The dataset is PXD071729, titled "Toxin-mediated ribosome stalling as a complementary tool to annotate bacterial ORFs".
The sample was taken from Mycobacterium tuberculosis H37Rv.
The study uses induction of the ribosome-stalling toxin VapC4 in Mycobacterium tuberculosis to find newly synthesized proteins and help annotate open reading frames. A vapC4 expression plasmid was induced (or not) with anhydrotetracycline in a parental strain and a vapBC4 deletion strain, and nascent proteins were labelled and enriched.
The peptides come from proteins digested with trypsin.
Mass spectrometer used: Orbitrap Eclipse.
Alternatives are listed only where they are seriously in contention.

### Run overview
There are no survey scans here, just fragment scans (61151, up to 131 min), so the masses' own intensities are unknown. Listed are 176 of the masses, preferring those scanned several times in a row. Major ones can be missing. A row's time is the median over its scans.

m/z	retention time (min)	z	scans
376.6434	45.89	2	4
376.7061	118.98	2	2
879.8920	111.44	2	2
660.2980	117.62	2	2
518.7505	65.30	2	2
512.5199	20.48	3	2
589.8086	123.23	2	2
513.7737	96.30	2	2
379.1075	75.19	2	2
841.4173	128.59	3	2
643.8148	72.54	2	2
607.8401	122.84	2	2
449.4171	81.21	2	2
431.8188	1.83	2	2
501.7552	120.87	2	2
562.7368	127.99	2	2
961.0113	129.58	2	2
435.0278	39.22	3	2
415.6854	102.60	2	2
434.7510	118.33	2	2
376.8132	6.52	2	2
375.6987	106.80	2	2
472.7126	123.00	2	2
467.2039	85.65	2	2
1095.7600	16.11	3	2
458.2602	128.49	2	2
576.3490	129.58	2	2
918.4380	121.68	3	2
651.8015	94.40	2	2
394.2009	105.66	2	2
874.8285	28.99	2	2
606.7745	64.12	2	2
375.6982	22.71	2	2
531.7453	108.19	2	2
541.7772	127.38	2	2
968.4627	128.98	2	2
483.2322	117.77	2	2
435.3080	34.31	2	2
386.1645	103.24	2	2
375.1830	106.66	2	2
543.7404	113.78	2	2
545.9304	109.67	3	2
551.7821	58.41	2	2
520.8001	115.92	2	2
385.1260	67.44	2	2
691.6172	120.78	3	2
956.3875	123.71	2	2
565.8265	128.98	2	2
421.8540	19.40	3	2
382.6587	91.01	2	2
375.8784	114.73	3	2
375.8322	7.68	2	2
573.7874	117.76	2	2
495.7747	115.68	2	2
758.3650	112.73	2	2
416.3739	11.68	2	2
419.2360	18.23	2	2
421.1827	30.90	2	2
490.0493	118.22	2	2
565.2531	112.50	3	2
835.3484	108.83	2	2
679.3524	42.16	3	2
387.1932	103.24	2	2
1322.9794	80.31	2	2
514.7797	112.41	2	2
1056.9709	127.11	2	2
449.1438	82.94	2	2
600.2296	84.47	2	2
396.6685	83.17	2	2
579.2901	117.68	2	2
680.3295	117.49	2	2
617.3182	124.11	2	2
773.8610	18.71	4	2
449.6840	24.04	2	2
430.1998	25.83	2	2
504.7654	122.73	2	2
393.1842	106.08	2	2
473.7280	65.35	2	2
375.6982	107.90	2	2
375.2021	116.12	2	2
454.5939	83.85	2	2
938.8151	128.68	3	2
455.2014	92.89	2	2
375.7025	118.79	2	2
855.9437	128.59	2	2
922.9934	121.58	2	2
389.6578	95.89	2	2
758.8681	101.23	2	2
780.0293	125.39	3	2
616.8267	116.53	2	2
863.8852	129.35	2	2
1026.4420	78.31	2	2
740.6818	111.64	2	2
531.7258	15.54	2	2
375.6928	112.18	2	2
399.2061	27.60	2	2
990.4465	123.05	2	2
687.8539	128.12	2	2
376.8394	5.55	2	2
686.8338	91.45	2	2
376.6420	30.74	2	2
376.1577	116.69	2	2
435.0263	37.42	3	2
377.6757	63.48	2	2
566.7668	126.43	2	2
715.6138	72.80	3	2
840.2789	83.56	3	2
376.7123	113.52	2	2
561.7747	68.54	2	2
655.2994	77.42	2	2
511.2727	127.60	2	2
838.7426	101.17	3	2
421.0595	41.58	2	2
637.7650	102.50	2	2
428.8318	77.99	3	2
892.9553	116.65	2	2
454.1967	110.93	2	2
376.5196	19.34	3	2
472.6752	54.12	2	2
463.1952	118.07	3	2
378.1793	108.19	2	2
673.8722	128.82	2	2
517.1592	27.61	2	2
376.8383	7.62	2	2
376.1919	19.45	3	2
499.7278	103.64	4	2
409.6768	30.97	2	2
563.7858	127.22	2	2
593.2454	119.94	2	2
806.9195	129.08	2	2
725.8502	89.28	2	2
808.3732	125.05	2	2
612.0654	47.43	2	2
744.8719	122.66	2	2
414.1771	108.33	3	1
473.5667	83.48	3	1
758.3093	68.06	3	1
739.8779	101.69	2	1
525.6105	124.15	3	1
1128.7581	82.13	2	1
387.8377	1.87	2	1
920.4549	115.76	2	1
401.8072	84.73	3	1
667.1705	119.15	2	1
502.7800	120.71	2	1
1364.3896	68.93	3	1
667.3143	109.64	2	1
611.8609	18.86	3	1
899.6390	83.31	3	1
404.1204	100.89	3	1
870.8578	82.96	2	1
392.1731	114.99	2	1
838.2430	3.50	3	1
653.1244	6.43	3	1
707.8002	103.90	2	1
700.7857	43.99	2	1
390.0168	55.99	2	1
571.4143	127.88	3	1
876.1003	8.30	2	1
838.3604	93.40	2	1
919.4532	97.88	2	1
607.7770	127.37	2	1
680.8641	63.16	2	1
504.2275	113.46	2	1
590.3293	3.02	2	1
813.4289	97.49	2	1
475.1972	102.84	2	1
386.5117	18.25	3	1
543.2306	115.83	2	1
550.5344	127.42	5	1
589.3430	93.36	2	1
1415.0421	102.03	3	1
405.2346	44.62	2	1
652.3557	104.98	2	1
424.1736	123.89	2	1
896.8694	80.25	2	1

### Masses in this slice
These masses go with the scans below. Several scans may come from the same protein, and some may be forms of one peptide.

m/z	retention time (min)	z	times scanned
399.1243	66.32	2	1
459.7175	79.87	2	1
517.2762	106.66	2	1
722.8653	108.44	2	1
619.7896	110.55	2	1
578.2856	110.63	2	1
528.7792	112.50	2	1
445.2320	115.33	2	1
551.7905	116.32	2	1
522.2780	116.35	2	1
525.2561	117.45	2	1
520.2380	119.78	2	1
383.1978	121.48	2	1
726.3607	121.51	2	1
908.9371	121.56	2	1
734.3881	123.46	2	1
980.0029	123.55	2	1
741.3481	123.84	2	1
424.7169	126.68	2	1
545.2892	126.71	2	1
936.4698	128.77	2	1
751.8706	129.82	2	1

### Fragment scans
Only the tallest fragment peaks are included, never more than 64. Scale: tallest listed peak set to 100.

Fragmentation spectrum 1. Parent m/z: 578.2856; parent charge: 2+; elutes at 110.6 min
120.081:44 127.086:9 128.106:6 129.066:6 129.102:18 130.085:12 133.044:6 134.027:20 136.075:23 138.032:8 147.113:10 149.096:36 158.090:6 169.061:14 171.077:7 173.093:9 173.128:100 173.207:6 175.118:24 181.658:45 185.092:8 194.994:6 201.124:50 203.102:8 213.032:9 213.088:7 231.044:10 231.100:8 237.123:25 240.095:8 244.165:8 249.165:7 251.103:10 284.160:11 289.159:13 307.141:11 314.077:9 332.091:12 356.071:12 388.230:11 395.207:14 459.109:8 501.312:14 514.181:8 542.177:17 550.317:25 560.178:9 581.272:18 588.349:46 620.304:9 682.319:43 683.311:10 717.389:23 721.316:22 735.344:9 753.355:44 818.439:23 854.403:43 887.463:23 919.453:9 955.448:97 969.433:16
Peak assignments:
m/z 175.118: y1 +R
m/z 395.207: y3 +GY
m/z 581.272: y5 +GE
m/z 682.319: y6 +T
m/z 753.355: y7 +A
m/z 854.403: y8 +T
m/z 955.448: y9 +T
m/z 201.124: b2 +TV
m/z 158.090: y1-NH3
m/z 735.344: y7-H2O
m/z 284.160: b3-H2O
m/z 173.128: a2
m/z 173.093: internal TA
m/z 185.092: internal TT-H2O
m/z 203.102: internal TT
m/z 136.075: immonium Y
Peptide: TVTTATGEGYR (confident)
From: Long-chain-fatty-acid--CoA ligase FadD13 (fadD14, O53406)

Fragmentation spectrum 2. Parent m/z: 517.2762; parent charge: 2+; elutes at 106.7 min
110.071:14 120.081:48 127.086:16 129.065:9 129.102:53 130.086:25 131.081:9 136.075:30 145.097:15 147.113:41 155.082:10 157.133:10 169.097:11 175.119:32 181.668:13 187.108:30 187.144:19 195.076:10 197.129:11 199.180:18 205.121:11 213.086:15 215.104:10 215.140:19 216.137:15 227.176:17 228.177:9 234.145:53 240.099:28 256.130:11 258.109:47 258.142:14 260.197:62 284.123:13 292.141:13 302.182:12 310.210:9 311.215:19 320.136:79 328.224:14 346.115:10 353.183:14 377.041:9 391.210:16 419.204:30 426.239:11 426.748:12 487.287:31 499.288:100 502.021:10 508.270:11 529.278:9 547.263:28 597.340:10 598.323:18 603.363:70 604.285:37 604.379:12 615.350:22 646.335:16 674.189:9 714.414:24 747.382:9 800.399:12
Peak assignments:
m/z 147.113: y1 +K
m/z 234.145: y2 +S
m/z 487.287: y5 +GPV
m/z 615.350: y6 +Q
m/z 714.414: y7 +V
m/z 426.239: y8²⁺ +H
m/z 320.136: b3 +[-17.0265]-QAH
m/z 419.204: b4 +V
m/z 547.263: b5 +Q
m/z 604.285: b6 +G
m/z 800.399: b8 +PV
m/z 129.102: y1-H2O
m/z 130.086: y1-NH3
m/z 216.137: y2-H2O
m/z 597.340: y6-H2O
m/z 598.323: y6-NH3
m/z 155.082: a2
m/z 292.141: a3
m/z 391.210: a4
m/z 508.270: prec-H2O²⁺
m/z 110.071: immonium H
Peptide: [-17.0265]-QAHVQGPVSK (confident)
From: Pyridoxine 5'-phosphate oxidase (pdxH, P9WIJ1)

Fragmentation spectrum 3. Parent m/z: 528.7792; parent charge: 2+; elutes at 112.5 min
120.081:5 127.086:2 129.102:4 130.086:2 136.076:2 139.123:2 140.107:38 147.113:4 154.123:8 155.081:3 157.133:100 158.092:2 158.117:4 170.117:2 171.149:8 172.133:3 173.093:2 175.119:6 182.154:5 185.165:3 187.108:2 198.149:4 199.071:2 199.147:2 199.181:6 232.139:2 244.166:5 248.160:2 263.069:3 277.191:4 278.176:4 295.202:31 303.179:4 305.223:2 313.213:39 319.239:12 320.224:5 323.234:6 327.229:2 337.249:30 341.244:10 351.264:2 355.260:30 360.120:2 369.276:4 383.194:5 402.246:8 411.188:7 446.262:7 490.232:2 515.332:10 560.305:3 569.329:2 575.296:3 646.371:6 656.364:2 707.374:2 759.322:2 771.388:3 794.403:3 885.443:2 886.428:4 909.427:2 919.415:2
Peak assignments:
m/z 175.119: y1 +R
m/z 232.139: y2 +G
m/z 303.179: y3 +A
m/z 402.246: y4 +V
m/z 515.332: y5 +I
m/z 646.371: y6 +M
m/z 411.188: b4
m/z 158.092: y1-NH3
m/z 155.081: a2
m/z 383.194: a4
Peptide: [-17.0265]-QADLMIVAGR (probable)
From: NADH-quinone oxidoreductase subunit B (nuoB, P9WJH1)
Likely co-fragmented peptide: M[+15.9949]DSFNPTTK [z=2] - y1 147.113, y2 248.160, b2 263.069, y4 446.262, y5 560.305, y6 707.374, y7 794.403, y8 909.427

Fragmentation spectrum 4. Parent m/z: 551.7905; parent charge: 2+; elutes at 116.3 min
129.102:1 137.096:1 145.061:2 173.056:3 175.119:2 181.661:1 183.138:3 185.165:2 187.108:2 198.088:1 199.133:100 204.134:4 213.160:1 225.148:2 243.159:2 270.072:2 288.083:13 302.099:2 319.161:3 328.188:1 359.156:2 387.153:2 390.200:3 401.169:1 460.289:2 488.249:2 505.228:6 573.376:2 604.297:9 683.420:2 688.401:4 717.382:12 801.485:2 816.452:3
Peak assignments:
m/z 175.119: y1 +R
m/z 460.289: y4 +SVV
m/z 573.376: y5 +I
m/z 688.401: y6 +D
m/z 801.485: y7 +L
m/z 173.056: b2 +N[+0.9840]G
m/z 302.099: b3 +E
m/z 145.061: a2
Peptide: N[+0.9840]GELDISVVR (probable)
From: HTH-type transcriptional regulator Mce2R (mce2R, P9WMG5)

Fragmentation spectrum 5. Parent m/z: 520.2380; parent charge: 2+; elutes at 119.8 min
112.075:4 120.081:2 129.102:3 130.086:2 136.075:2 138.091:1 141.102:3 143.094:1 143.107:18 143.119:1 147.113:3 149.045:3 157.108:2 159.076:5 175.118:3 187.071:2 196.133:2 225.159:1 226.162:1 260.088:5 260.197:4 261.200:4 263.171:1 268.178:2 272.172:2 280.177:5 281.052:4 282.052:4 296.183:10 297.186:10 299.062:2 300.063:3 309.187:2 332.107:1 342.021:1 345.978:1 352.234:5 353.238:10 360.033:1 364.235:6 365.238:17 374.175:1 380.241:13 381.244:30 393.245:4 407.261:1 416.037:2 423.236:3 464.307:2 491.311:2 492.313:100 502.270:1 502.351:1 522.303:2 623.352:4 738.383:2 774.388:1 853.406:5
Peak assignments:
m/z 175.118: y1 +R
m/z 423.236: y3 +TF
m/z 522.303: y4 +V
m/z 623.352: y5 +T
m/z 738.383: y6 +D
m/z 853.406: y7 +D
m/z 187.071: b2 +DA
m/z 157.108: y1-H2O
m/z 159.076: a2
m/z 120.081: immonium F
Peptide: DADDTVTFR (probable)
From: Phenolphthiocerol/phthiocerol polyketide synthase subunit B (ppsB, P9WQE5)

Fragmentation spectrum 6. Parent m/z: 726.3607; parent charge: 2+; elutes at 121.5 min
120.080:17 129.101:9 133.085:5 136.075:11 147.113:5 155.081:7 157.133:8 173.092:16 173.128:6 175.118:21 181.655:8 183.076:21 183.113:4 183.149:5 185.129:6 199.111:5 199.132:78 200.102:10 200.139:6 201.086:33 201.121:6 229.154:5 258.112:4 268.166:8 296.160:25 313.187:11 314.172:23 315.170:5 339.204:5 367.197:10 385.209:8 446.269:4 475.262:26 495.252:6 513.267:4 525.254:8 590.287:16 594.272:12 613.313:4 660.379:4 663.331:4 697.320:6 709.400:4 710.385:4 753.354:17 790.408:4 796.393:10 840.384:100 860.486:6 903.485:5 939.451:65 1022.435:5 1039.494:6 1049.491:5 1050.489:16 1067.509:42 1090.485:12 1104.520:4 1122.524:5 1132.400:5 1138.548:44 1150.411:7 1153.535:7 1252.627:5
Peak assignments:
m/z 175.118: y1 +R
m/z 475.262: y4 +NSV
m/z 590.287: y5 +D
m/z 753.354: y6 +Y
m/z 840.384: y7 +S
m/z 939.451: y8 +V
m/z 1067.509: y9 +Q
m/z 1138.548: y10 +A
m/z 201.086: b2 +EA
m/z 314.172: b3 +L
m/z 385.209: b4 +A
m/z 513.267: b5 +Q
m/z 1049.491: y9-H2O
m/z 1050.489: y9-NH3
m/z 525.254: y9-H2O²⁺
m/z 183.076: b2-H2O
m/z 296.160: b3-H2O
m/z 367.197: b4-H2O
m/z 495.252: b5-H2O
m/z 173.092: a2
m/z 157.133: internal AL-CO
m/z 185.129: internal AL
m/z 200.102: internal AQ
m/z 313.187: internal LAQ
m/z 136.075: immonium Y
Peptide: EALAQVSYDNSVR (confident)
From: Probable enoyl-CoA hydratase EchA12 (echA12, P9WNN7)

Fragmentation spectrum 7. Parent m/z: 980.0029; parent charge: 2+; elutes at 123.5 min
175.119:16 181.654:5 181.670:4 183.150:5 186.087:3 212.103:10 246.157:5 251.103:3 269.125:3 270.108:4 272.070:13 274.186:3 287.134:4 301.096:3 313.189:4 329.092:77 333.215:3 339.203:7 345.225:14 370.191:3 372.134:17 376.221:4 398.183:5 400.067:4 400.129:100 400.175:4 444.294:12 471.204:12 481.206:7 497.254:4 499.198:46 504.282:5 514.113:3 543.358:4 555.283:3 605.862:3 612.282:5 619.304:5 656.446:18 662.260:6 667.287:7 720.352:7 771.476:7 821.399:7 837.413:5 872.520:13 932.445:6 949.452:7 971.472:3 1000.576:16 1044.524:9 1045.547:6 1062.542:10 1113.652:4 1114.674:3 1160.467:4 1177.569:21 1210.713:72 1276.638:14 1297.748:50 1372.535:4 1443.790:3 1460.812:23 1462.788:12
Peak assignments:
m/z 175.119: y1 +R
m/z 274.186: y2 +V
m/z 345.225: y3 +A
m/z 444.294: y4 +V
m/z 543.358: y5 +V
m/z 656.446: y6 +L
m/z 771.476: y7 +D
m/z 872.520: y8 +T
m/z 1000.576: y9 +Q
m/z 1210.713: y11 +PI
m/z 605.862: y11²⁺
m/z 1297.748: y12 +S
m/z 1460.812: y13 +Y
m/z 272.070: b3 +C[+39.9949]AG
m/z 329.092: b4 +G
m/z 400.129: b5 +A
m/z 499.198: b6 +V
m/z 662.260: b7 +Y
m/z 1443.790: y13-NH3
m/z 301.096: a4
m/z 372.134: a5
m/z 471.204: a6
m/z 186.087: internal AGG
m/z 251.103: internal YS
m/z 339.203: internal PIQ
Peptide: C[+39.9949]AGGAVYSPIQTDLVVAVR (likely)
From: Biotin-dependent long chain acyl-coenzyme A carboxylase beta4 subunit (accD4, O53578), if the peptide is right

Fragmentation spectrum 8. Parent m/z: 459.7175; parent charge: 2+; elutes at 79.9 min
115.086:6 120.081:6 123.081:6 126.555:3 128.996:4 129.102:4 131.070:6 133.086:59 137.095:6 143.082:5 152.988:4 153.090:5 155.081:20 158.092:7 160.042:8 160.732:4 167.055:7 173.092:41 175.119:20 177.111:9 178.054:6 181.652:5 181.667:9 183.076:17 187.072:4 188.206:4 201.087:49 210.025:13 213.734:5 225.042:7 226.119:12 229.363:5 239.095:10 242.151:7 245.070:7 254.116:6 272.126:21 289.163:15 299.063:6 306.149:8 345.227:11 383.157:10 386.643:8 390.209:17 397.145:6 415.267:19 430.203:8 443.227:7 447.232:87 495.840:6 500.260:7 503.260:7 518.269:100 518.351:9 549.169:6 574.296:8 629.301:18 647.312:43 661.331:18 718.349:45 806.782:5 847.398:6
Peak assignments:
m/z 175.119: y1 +R
m/z 289.163: y3 +GG
m/z 390.209: y4 +T
m/z 447.232: y5 +G
m/z 518.269: y6 +A
m/z 647.312: y7 +E
m/z 718.349: y8 +A
m/z 201.087: b2 +EA
m/z 272.126: b3 +A
m/z 158.092: y1-NH3
m/z 430.203: y5-NH3
m/z 500.260: y6-H2O
m/z 629.301: y7-H2O
m/z 183.076: b2-H2O
m/z 254.116: b3-H2O
m/z 383.157: b4-H2O
m/z 173.092: a2
m/z 115.086: internal AA-CO
m/z 143.082: internal AA
Peptide: EAAEAGTGGR (confident)
From: ATP-dependent Clp protease ATP-binding subunit ClpC1 (clpC1, P9WPC9)

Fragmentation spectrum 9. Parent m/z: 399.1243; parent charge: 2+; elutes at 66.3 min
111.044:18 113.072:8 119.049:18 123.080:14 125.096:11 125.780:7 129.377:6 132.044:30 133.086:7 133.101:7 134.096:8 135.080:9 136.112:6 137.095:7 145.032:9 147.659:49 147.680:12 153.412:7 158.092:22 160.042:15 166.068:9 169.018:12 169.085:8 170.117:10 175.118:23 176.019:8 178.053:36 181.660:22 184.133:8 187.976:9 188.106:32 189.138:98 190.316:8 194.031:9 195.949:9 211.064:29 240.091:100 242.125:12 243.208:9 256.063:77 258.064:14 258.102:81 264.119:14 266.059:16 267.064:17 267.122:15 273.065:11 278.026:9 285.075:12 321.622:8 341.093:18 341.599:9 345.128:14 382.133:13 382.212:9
Peak assignments: -
Peptide: no peptide assigned

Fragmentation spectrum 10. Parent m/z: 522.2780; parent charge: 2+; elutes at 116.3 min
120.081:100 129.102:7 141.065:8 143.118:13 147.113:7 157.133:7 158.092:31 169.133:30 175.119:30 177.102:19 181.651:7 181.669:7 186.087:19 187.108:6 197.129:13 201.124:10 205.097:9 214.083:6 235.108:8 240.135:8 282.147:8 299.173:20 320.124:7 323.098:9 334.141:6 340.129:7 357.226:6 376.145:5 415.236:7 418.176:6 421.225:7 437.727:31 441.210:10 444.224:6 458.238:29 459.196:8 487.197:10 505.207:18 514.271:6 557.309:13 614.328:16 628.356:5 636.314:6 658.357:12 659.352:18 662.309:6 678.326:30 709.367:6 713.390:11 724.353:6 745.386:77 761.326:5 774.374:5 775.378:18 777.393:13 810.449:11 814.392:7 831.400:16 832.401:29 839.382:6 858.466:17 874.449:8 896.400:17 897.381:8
Peak assignments:
m/z 175.119: y1 +R
m/z 458.238: y4 +PAD
m/z 557.309: y5 +V
m/z 658.357: y6 +T
m/z 745.386: y7 +S
m/z 858.466: y8 +I
m/z 186.087: b2 +NA
m/z 299.173: b3 +I
m/z 441.210: y4-NH3
m/z 421.225: y8-NH3²⁺
m/z 282.147: b3-NH3
m/z 158.092: a2
Peptide: NAISTVPADR (confident)
From: Phenolphthiocerol/phthiocerol polyketide synthase subunit B (ppsB, P9WQE5)

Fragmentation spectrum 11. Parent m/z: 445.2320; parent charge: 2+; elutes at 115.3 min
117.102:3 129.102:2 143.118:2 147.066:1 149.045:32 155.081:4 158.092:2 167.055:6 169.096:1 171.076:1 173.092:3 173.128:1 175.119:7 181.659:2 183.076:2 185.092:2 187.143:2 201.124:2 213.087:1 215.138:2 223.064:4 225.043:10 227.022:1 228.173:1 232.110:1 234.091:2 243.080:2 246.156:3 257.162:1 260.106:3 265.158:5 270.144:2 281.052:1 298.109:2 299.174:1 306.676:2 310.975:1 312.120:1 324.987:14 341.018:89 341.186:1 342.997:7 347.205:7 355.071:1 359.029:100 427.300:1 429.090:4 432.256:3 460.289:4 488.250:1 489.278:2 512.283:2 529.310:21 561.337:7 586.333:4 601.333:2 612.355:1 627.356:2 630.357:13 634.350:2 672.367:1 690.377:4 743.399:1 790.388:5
Peak assignments:
m/z 175.119: y1 +R
m/z 432.256: y4 +GTV
m/z 529.310: y5 +P
m/z 265.158: y5²⁺
m/z 630.357: y6 +T
m/z 790.388: y7 +C[+57.0215]
m/z 260.106: b2 +VC[+57.0215]
m/z 158.092: y1-NH3
m/z 257.162: y2-NH3
m/z 512.283: y5-NH3
m/z 306.676: y6-H2O²⁺
m/z 232.110: a2
Peptide: VC[+57.0215]TPGTVR (confident)
From: Anthranilate synthase component 1 (trpE, P9WFX3)
Likely co-fragmented peptide: EAETLTAR [z=2] - y2 246.156, y3 347.205, y4 460.289, y5 561.337, y6 690.377

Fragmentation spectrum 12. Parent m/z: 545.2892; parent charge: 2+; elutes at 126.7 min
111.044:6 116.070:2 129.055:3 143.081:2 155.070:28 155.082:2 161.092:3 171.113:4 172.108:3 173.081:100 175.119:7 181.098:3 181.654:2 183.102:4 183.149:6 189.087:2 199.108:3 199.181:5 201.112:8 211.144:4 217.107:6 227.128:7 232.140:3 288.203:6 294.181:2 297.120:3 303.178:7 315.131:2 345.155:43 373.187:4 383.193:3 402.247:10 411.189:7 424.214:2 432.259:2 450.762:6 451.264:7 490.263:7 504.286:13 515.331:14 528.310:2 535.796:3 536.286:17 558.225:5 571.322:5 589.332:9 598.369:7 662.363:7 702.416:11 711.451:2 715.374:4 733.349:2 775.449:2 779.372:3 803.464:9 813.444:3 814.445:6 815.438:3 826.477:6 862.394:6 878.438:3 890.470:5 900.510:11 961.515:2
Against scan 3, this peptide measures about 33.02 Da heavier. The peaks in common include scan 3's y1, y2, y3, y4 and y5.
Peak assignments:
m/z 175.119: y1 +R
m/z 232.140: y2 +G
m/z 303.178: y3 +A
m/z 402.247: y4 +V
m/z 515.331: y5 +I
m/z 662.363: y6 +M[+15.9949]
m/z 775.449: y7 +L
m/z 890.470: y8 +D
m/z 961.515: y9 +A
m/z 315.131: b3 +QAD
m/z 598.369: y6-CH4SO
m/z 711.451: y7-CH4SO
m/z 826.477: y8-CH4SO
m/z 297.120: b3-H2O
m/z 411.189: b4-NH3
m/z 558.225: b5-NH3
m/z 172.108: a2
m/z 536.286: prec-H2O²⁺
Peptide: QADLM[+15.9949]IVAGR (confident)
From: NADH-quinone oxidoreductase subunit B (nuoB, P9WJH1)

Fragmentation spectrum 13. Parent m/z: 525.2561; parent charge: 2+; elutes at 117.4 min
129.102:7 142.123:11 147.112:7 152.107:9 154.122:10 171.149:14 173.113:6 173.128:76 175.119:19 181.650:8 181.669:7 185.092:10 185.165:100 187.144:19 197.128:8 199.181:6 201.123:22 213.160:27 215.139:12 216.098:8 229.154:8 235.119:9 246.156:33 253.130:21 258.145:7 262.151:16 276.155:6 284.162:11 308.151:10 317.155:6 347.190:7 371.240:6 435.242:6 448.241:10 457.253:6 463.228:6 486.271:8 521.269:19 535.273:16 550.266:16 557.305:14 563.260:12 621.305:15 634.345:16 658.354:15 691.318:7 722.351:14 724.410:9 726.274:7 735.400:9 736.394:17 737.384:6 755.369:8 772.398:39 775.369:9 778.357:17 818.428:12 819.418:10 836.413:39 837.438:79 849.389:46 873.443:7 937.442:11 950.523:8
Peak assignments:
m/z 175.119: y1 +R
m/z 246.156: y2 +A
m/z 563.260: y5 +MAD
m/z 691.318: y6 +Q
m/z 778.357: y7 +S
m/z 849.389: y8 +A
m/z 201.123: b2 +TV
m/z 173.128: a2
m/z 258.145: internal VAS
Peptide: TVASQMADAR (confident)
From: DNA topoisomerase 1 (topA, P9WG49)

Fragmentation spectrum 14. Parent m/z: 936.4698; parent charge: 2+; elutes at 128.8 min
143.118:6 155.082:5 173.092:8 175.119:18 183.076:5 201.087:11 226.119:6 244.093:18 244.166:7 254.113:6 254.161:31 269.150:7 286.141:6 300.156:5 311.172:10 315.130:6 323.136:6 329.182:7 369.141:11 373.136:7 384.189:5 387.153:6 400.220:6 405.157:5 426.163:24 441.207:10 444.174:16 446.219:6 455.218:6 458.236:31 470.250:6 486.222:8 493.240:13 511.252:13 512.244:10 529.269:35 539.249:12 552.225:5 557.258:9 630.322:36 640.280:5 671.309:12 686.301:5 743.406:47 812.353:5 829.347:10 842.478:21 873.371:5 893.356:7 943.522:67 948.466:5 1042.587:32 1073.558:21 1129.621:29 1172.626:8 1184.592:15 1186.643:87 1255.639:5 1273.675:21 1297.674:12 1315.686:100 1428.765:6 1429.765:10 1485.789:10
Peak assignments:
m/z 175.119: y1 +R
m/z 458.236: y4 +GPE
m/z 529.269: y5 +A
m/z 630.322: y6 +T
m/z 743.406: y7 +L
m/z 842.478: y8 +V
m/z 943.522: y9 +T
m/z 1042.587: y10 +V
m/z 1129.621: y11 +S
m/z 1186.643: y12 +G
m/z 1315.686: y13 +E
m/z 1428.765: y14 +I
m/z 1485.789: y15 +G
m/z 201.087: b2 +EA
m/z 387.153: b4 +AD
m/z 444.174: b5 +G
m/z 557.258: b6 +I
m/z 686.301: b7 +E
m/z 384.189: y3-NH3
m/z 441.207: y4-NH3
m/z 512.244: y5-NH3
m/z 1297.674: y13-H2O
m/z 183.076: b2-H2O
m/z 254.113: b3-H2O
m/z 369.141: b4-H2O
m/z 426.163: b5-H2O
m/z 539.249: b6-H2O
m/z 173.092: a2
m/z 155.082: internal GP
m/z 226.119: internal AGP
m/z 244.093: internal ADG
m/z 286.141: internal DGI
m/z 300.156: internal GIE
m/z 315.130: internal AADG
Peptide: EAADGIEGSVTVLTAGPER (confident)
From: Electron transfer flavoprotein subunit beta (etfB, P9WNG7)
Likely co-fragmented peptide: IANGSGVTVSEVNQLVER [z=2] - y9 1073.558, y10 1172.626, y11 1273.675, y13 1429.765

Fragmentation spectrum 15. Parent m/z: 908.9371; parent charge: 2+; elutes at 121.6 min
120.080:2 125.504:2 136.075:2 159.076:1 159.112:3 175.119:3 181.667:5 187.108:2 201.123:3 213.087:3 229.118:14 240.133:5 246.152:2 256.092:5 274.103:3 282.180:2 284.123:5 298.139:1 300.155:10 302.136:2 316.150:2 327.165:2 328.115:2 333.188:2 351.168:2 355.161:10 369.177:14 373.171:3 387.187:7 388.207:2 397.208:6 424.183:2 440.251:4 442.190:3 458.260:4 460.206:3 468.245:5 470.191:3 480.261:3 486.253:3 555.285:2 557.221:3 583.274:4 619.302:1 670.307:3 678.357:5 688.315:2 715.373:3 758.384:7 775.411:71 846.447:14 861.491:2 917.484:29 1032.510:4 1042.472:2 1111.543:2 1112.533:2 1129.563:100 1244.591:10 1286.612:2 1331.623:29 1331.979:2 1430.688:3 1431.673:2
Peak assignments:
m/z 175.119: y1 +R
m/z 333.188: y3 +SA
m/z 480.261: y4 +F
m/z 678.357: y6 +PT
m/z 775.411: y7 +P
m/z 846.447: y8 +A
m/z 917.484: y9 +A
m/z 1032.510: y10 +D
m/z 1129.563: y11 +P
m/z 1244.591: y12 +D
m/z 1331.623: y13 +S
m/z 1430.688: y14 +V
m/z 229.118: b2 +LD
m/z 300.155: b3 +A
m/z 387.187: b4 +S
m/z 486.253: b5 +V
m/z 688.315: b7 +SD
m/z 1042.472: b11
m/z 758.384: y7-NH3
m/z 1111.543: y11-H2O
m/z 1112.533: y11-NH3
m/z 369.177: b4-H2O
m/z 468.245: b5-H2O
m/z 670.307: b7-H2O
m/z 201.123: a2
m/z 458.260: a5
m/z 159.076: internal AS
m/z 159.112: internal SV-CO
m/z 187.108: internal SV
m/z 213.087: internal DP
m/z 240.133: internal AAP
m/z 256.092: internal DAS-H2O
m/z 274.103: internal DAS
m/z 284.123: internal PDA
m/z 302.136: internal VSD
m/z 328.115: internal DPD
m/z 355.161: internal PDAA
m/z 373.171: internal DASV
m/z 120.080: immonium F
Peptide: LDASVSDPDAAPPTFSAR (confident)
From: DNA topoisomerase 1 (topA, P9WG49)

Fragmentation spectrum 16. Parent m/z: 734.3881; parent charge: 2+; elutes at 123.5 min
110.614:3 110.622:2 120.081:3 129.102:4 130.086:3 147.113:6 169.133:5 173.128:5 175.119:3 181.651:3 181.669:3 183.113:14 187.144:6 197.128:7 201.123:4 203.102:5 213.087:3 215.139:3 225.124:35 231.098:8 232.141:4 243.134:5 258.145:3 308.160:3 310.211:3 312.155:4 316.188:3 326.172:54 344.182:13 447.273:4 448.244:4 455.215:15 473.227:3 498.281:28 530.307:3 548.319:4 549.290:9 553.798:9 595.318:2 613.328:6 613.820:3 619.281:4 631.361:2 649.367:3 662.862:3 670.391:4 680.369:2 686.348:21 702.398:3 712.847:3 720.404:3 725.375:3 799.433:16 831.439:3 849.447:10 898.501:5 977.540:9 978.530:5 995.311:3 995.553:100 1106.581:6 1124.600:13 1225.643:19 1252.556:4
Peak assignments:
m/z 147.113: y1 +K
m/z 448.244: y4 +TAE
m/z 549.290: y5 +T
m/z 686.348: y6 +H
m/z 799.433: y7 +L
m/z 898.501: y8 +V
m/z 995.553: y9 +P
m/z 498.281: y9²⁺
m/z 1124.600: y10 +E
m/z 1225.643: y11 +T
m/z 613.328: y11²⁺
m/z 662.862: y12²⁺ +V
m/z 243.134: b2 +[+42.0106]-TV
m/z 344.182: b3 +T
m/z 473.227: b4 +E
m/z 129.102: y1-H2O
m/z 130.086: y1-NH3
m/z 258.145: y2-H2O
m/z 977.540: y9-H2O
m/z 978.530: y9-NH3
m/z 1106.581: y10-H2O
m/z 553.798: y10-H2O²⁺
m/z 225.124: b2-H2O
m/z 326.172: b3-H2O
m/z 455.215: b4-H2O
m/z 215.139: a2
m/z 316.188: a3
m/z 169.133: internal PV-CO
m/z 173.128: internal VT-CO
m/z 183.113: internal VT-H2O
m/z 197.128: internal PV
m/z 201.123: internal VT
m/z 203.102: internal TT
m/z 213.087: internal TE-H2O
m/z 231.098: internal TE
m/z 310.211: internal PVL
m/z 447.273: internal PVLH
m/z 548.319: internal PVLHT
m/z 649.367: internal PVLHTT
Peptide: [+42.0106]-TVTEPVLHTTAEK (confident)
From: Biotin-dependent long chain acyl-coenzyme A carboxylase beta4 subunit (accD4, O53578)

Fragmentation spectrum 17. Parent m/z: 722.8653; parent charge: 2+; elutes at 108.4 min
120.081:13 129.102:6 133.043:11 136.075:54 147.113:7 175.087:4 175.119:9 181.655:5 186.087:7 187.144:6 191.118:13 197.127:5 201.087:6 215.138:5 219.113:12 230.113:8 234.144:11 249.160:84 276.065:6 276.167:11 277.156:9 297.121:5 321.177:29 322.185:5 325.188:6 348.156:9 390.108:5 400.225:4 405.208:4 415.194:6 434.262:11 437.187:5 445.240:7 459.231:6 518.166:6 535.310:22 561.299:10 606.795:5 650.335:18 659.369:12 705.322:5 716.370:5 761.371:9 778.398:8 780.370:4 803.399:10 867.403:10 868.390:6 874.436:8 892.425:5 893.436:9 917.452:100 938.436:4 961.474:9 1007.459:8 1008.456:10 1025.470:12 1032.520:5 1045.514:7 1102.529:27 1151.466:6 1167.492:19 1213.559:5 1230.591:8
Peak assignments:
m/z 175.119: y1 +R
m/z 276.167: y2 +T
m/z 405.208: y3 +E
m/z 561.299: y5 +GV
m/z 917.452: y8 +PVC[+57.0215]
m/z 459.231: y8²⁺
m/z 1045.514: y9 +Q
m/z 1102.529: y10 +G
m/z 1230.591: y11 +Q
m/z 215.138: b2 +IT
m/z 400.225: b4 +QG
m/z 1213.559: y11-NH3
m/z 606.795: y11-H2O²⁺
m/z 197.127: b2-H2O
m/z 325.188: b3-H2O
m/z 867.403: b8-NH3
m/z 187.144: a2
m/z 415.194: internal TQGQ
m/z 133.043: immonium C(cam)
Peptide: ITQGQPVC[+57.0215]GVETR (confident)
From: Long-chain-fatty-acid--CoA ligase FadD13 (fadD14, O53406)
Likely co-fragmented peptide: YIC[+57.0215]DNQDTISSK [z=2] - y1 147.113, y2 234.144, b2 277.156, y3 321.177, y4 434.262, b3 437.187, y5 535.310, y6 650.335, y7 778.398, y9 1007.459, y10 1167.492

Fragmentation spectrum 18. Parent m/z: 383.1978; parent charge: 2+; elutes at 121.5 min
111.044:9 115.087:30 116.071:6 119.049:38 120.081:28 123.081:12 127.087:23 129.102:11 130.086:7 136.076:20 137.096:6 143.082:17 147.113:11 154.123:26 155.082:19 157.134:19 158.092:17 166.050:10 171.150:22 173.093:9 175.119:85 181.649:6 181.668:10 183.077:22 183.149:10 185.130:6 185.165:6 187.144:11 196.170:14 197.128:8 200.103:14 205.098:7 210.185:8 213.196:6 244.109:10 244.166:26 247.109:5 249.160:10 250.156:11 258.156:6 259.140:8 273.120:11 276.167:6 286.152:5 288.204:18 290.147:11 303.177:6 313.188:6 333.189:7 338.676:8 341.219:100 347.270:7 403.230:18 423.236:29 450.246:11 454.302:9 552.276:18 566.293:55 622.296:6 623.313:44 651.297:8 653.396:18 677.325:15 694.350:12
Peak assignments:
m/z 175.119: y1 +R
m/z 276.167: y2 +T
m/z 423.236: y3 +F
m/z 552.276: y4 +E
m/z 623.313: y5 +A
m/z 694.350: y6 +A
m/z 143.082: b2 +AA
m/z 158.092: y1-NH3
m/z 258.156: y2-H2O
m/z 259.140: y2-NH3
m/z 677.325: y6-NH3
m/z 338.676: y6-H2O²⁺
m/z 115.087: a2
m/z 120.081: immonium F
Peptide: AAAEFTR (confident)
From: Serine acetyltransferase (cysE, P95231)
Likely co-fragmented peptide: IAQLPPK [z=2] - y1 147.113, b2 185.130, y2 244.166, b3 313.188, y3 341.219, y4 454.302, y6 653.396

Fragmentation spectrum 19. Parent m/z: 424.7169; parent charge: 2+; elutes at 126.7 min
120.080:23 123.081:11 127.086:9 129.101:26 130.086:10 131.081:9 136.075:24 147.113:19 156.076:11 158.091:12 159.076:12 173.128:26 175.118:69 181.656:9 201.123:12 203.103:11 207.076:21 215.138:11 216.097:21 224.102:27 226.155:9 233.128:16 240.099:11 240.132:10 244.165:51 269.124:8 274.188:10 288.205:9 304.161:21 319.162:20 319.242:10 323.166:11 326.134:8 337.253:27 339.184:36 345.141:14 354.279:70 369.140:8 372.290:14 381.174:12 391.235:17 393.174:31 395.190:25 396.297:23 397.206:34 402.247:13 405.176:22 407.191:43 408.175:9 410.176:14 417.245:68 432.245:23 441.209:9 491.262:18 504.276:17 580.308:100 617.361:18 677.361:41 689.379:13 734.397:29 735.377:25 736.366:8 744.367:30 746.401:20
Peak assignments:
m/z 175.118: y1 +R
m/z 304.161: y2 +E
m/z 417.245: y3 +L
m/z 580.308: y4 +Y
m/z 677.361: y5 +P
m/z 339.184: y5²⁺
m/z 269.124: b3 +NGP
m/z 158.091: y1-NH3
m/z 136.075: immonium Y
Peptide: NGPYLER (confident)
From: DNA topoisomerase 1 (topA, P9WG49)

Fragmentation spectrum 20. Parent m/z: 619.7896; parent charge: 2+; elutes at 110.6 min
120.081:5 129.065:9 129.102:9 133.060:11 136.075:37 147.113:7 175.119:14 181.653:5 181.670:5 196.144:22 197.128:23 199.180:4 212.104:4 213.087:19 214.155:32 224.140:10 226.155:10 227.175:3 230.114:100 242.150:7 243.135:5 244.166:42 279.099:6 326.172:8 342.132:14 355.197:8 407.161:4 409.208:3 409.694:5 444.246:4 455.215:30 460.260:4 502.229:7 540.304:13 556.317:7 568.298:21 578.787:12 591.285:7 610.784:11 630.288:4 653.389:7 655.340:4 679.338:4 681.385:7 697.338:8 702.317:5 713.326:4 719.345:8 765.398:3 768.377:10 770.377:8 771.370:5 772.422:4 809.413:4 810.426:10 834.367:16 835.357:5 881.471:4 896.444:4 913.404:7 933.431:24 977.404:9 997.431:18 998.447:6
Peak assignments:
m/z 147.113: y1 +K
m/z 244.166: y2 +P
m/z 444.246: y4 +AE
m/z 591.285: y5 +M[+15.9949]
m/z 719.345: y6 +Q
m/z 834.367: y7 +D
m/z 997.431: y8 +Y
m/z 242.150: b2 +QI
m/z 129.102: y1-H2O
m/z 226.155: y2-H2O
m/z 355.197: y3-H2O
m/z 655.340: y6-CH4SO
m/z 702.317: y6-NH3
m/z 933.431: y8-CH4SO
m/z 224.140: b2-H2O
m/z 502.229: b4-H2O
m/z 630.288: b5-H2O
m/z 977.404: b8-H2O
m/z 214.155: a2
m/z 610.784: prec-H2O²⁺
m/z 136.075: immonium Y
Peptide: QIYDQM[+15.9949]AEPK (confident)
From: NADH-quinone oxidoreductase subunit B (nuoB, P9WJH1)

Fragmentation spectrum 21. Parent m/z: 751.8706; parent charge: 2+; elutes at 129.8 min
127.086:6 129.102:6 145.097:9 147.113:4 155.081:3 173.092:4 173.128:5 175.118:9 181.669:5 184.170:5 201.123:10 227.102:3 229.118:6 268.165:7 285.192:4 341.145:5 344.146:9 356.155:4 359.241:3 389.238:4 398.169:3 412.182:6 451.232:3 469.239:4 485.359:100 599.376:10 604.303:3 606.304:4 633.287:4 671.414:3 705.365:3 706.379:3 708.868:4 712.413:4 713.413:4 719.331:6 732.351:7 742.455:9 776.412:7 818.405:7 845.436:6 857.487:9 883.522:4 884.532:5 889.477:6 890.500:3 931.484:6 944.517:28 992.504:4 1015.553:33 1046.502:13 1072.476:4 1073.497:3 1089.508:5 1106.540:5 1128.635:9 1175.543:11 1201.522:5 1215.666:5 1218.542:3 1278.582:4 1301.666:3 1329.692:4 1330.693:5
Peak assignments:
m/z 175.118: y1 +R
m/z 604.303: y5
m/z 719.331: y6 +D
m/z 818.405: y7 +V
m/z 931.484: y8 +L
m/z 1046.502: y9 +D
m/z 229.118: b2 +DL
m/z 344.146: b3 +D
m/z 201.123: a2
Peptide: DLDIDLVDAQETR (probable)
From: DNA topoisomerase 1 (topA, P9WG49)
Likely co-fragmented peptide: TAGGSLASDAQLAALR [z=2] - b2 173.092, y3 359.241, y7 742.455, y8 857.487, y9 944.517, y10 1015.553, y11 1128.635, y12 1215.666

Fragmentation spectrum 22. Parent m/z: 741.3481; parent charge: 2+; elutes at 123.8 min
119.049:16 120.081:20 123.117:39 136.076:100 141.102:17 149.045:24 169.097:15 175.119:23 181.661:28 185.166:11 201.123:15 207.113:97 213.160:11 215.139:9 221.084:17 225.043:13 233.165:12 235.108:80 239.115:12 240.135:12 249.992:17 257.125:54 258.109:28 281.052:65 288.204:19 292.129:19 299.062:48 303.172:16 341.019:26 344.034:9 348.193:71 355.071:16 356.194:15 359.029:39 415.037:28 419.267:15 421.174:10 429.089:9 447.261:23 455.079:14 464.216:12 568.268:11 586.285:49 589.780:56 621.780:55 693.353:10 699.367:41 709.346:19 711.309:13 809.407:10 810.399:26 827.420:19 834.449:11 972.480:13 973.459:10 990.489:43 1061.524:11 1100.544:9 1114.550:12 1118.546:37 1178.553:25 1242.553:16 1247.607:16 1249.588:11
Peak assignments:
m/z 257.125: y2 +HT
m/z 356.194: y3 +V
m/z 586.285: y5 +TE
m/z 699.367: y6 +I
m/z 827.420: y7 +Q
m/z 990.489: y8 +Y
m/z 1061.524: y9 +A
m/z 1118.546: y10 +G
m/z 1247.607: y11 +E
m/z 235.108: b2 +YA
m/z 421.174: b4 +EG
m/z 239.115: y2-H2O
m/z 568.268: y5-H2O
m/z 809.407: y7-H2O
m/z 810.399: y7-NH3
m/z 972.480: y8-H2O
m/z 973.459: y8-NH3
m/z 1100.544: y10-H2O
m/z 207.113: a2
m/z 215.139: internal IT
m/z 258.109: internal AEG
m/z 292.129: internal YQ
m/z 136.076: immonium Y
Peptide: YAEGAYQITEVHT (confident)
From: Long-chain-fatty-acid--CoA ligase FadD13 (fadD14, O53406)

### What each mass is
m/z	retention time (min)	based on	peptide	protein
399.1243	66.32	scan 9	no label	-
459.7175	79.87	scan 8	EAAEAGTGGR	clpC1
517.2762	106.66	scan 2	[-17.0265]-QAHVQGPVSK	pdxH
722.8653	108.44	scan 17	ITQGQPVC[+57.0215]GVETR	fadD14
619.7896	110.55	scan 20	QIYDQM[+15.9949]AEPK	nuoB
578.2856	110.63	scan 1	TVTTATGEGYR	fadD14
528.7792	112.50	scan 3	[-17.0265]-QADLMIVAGR	nuoB
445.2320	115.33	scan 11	VC[+57.0215]TPGTVR	trpE
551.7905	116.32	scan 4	N[+0.9840]GELDISVVR	mce2R
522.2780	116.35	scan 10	NAISTVPADR	ppsB
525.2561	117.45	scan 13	TVASQMADAR	topA
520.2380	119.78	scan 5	DADDTVTFR	ppsB
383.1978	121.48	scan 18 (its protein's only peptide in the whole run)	AAAEFTR	cysE (rests on one peptide)
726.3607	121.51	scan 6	EALAQVSYDNSVR	echA12
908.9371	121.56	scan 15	LDASVSDPDAAPPTFSAR	topA
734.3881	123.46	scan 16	[+42.0106]-TVTEPVLHTTAEK	accD4
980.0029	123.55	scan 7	C[+39.9949]AGGAVYSPIQTDLVVAVR (uncertain)	accD4, if the peptide is right
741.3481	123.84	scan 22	YAEGAYQITEVHT	fadD14
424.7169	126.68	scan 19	NGPYLER	topA
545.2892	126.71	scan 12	QADLM[+15.9949]IVAGR	nuoB
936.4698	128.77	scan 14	EAADGIEGSVTVLTAGPER	etfB
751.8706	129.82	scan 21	DLDIDLVDAQETR	topA

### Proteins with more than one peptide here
- Scans 1, 17 and 22: 3 peptides of Long-chain-fatty-acid--CoA ligase FadD13 (fadD14, O53406). These scans cover residues 27-37, 355-367 and 531-543 of its 543 residues.
- Scans 3, 12 and 20: 2 peptides of NADH-quinone oxidoreductase subunit B (nuoB, P9WJH1). These scans cover residues 66-75 and 86-95 of its 184 residues.
- Scans 5 and 10: 2 peptides of Phenolphthiocerol/phthiocerol polyketide synthase subunit B (ppsB, P9WQE5). These scans cover residues 64-73 and 864-872 of its 1538 residues.
- Scans 13, 15, 19 and 21: 4 peptides of DNA topoisomerase 1 (topA, P9WG49). These scans cover residues 155-167, 225-242, 427-436 and 662-668 of its 934 residues.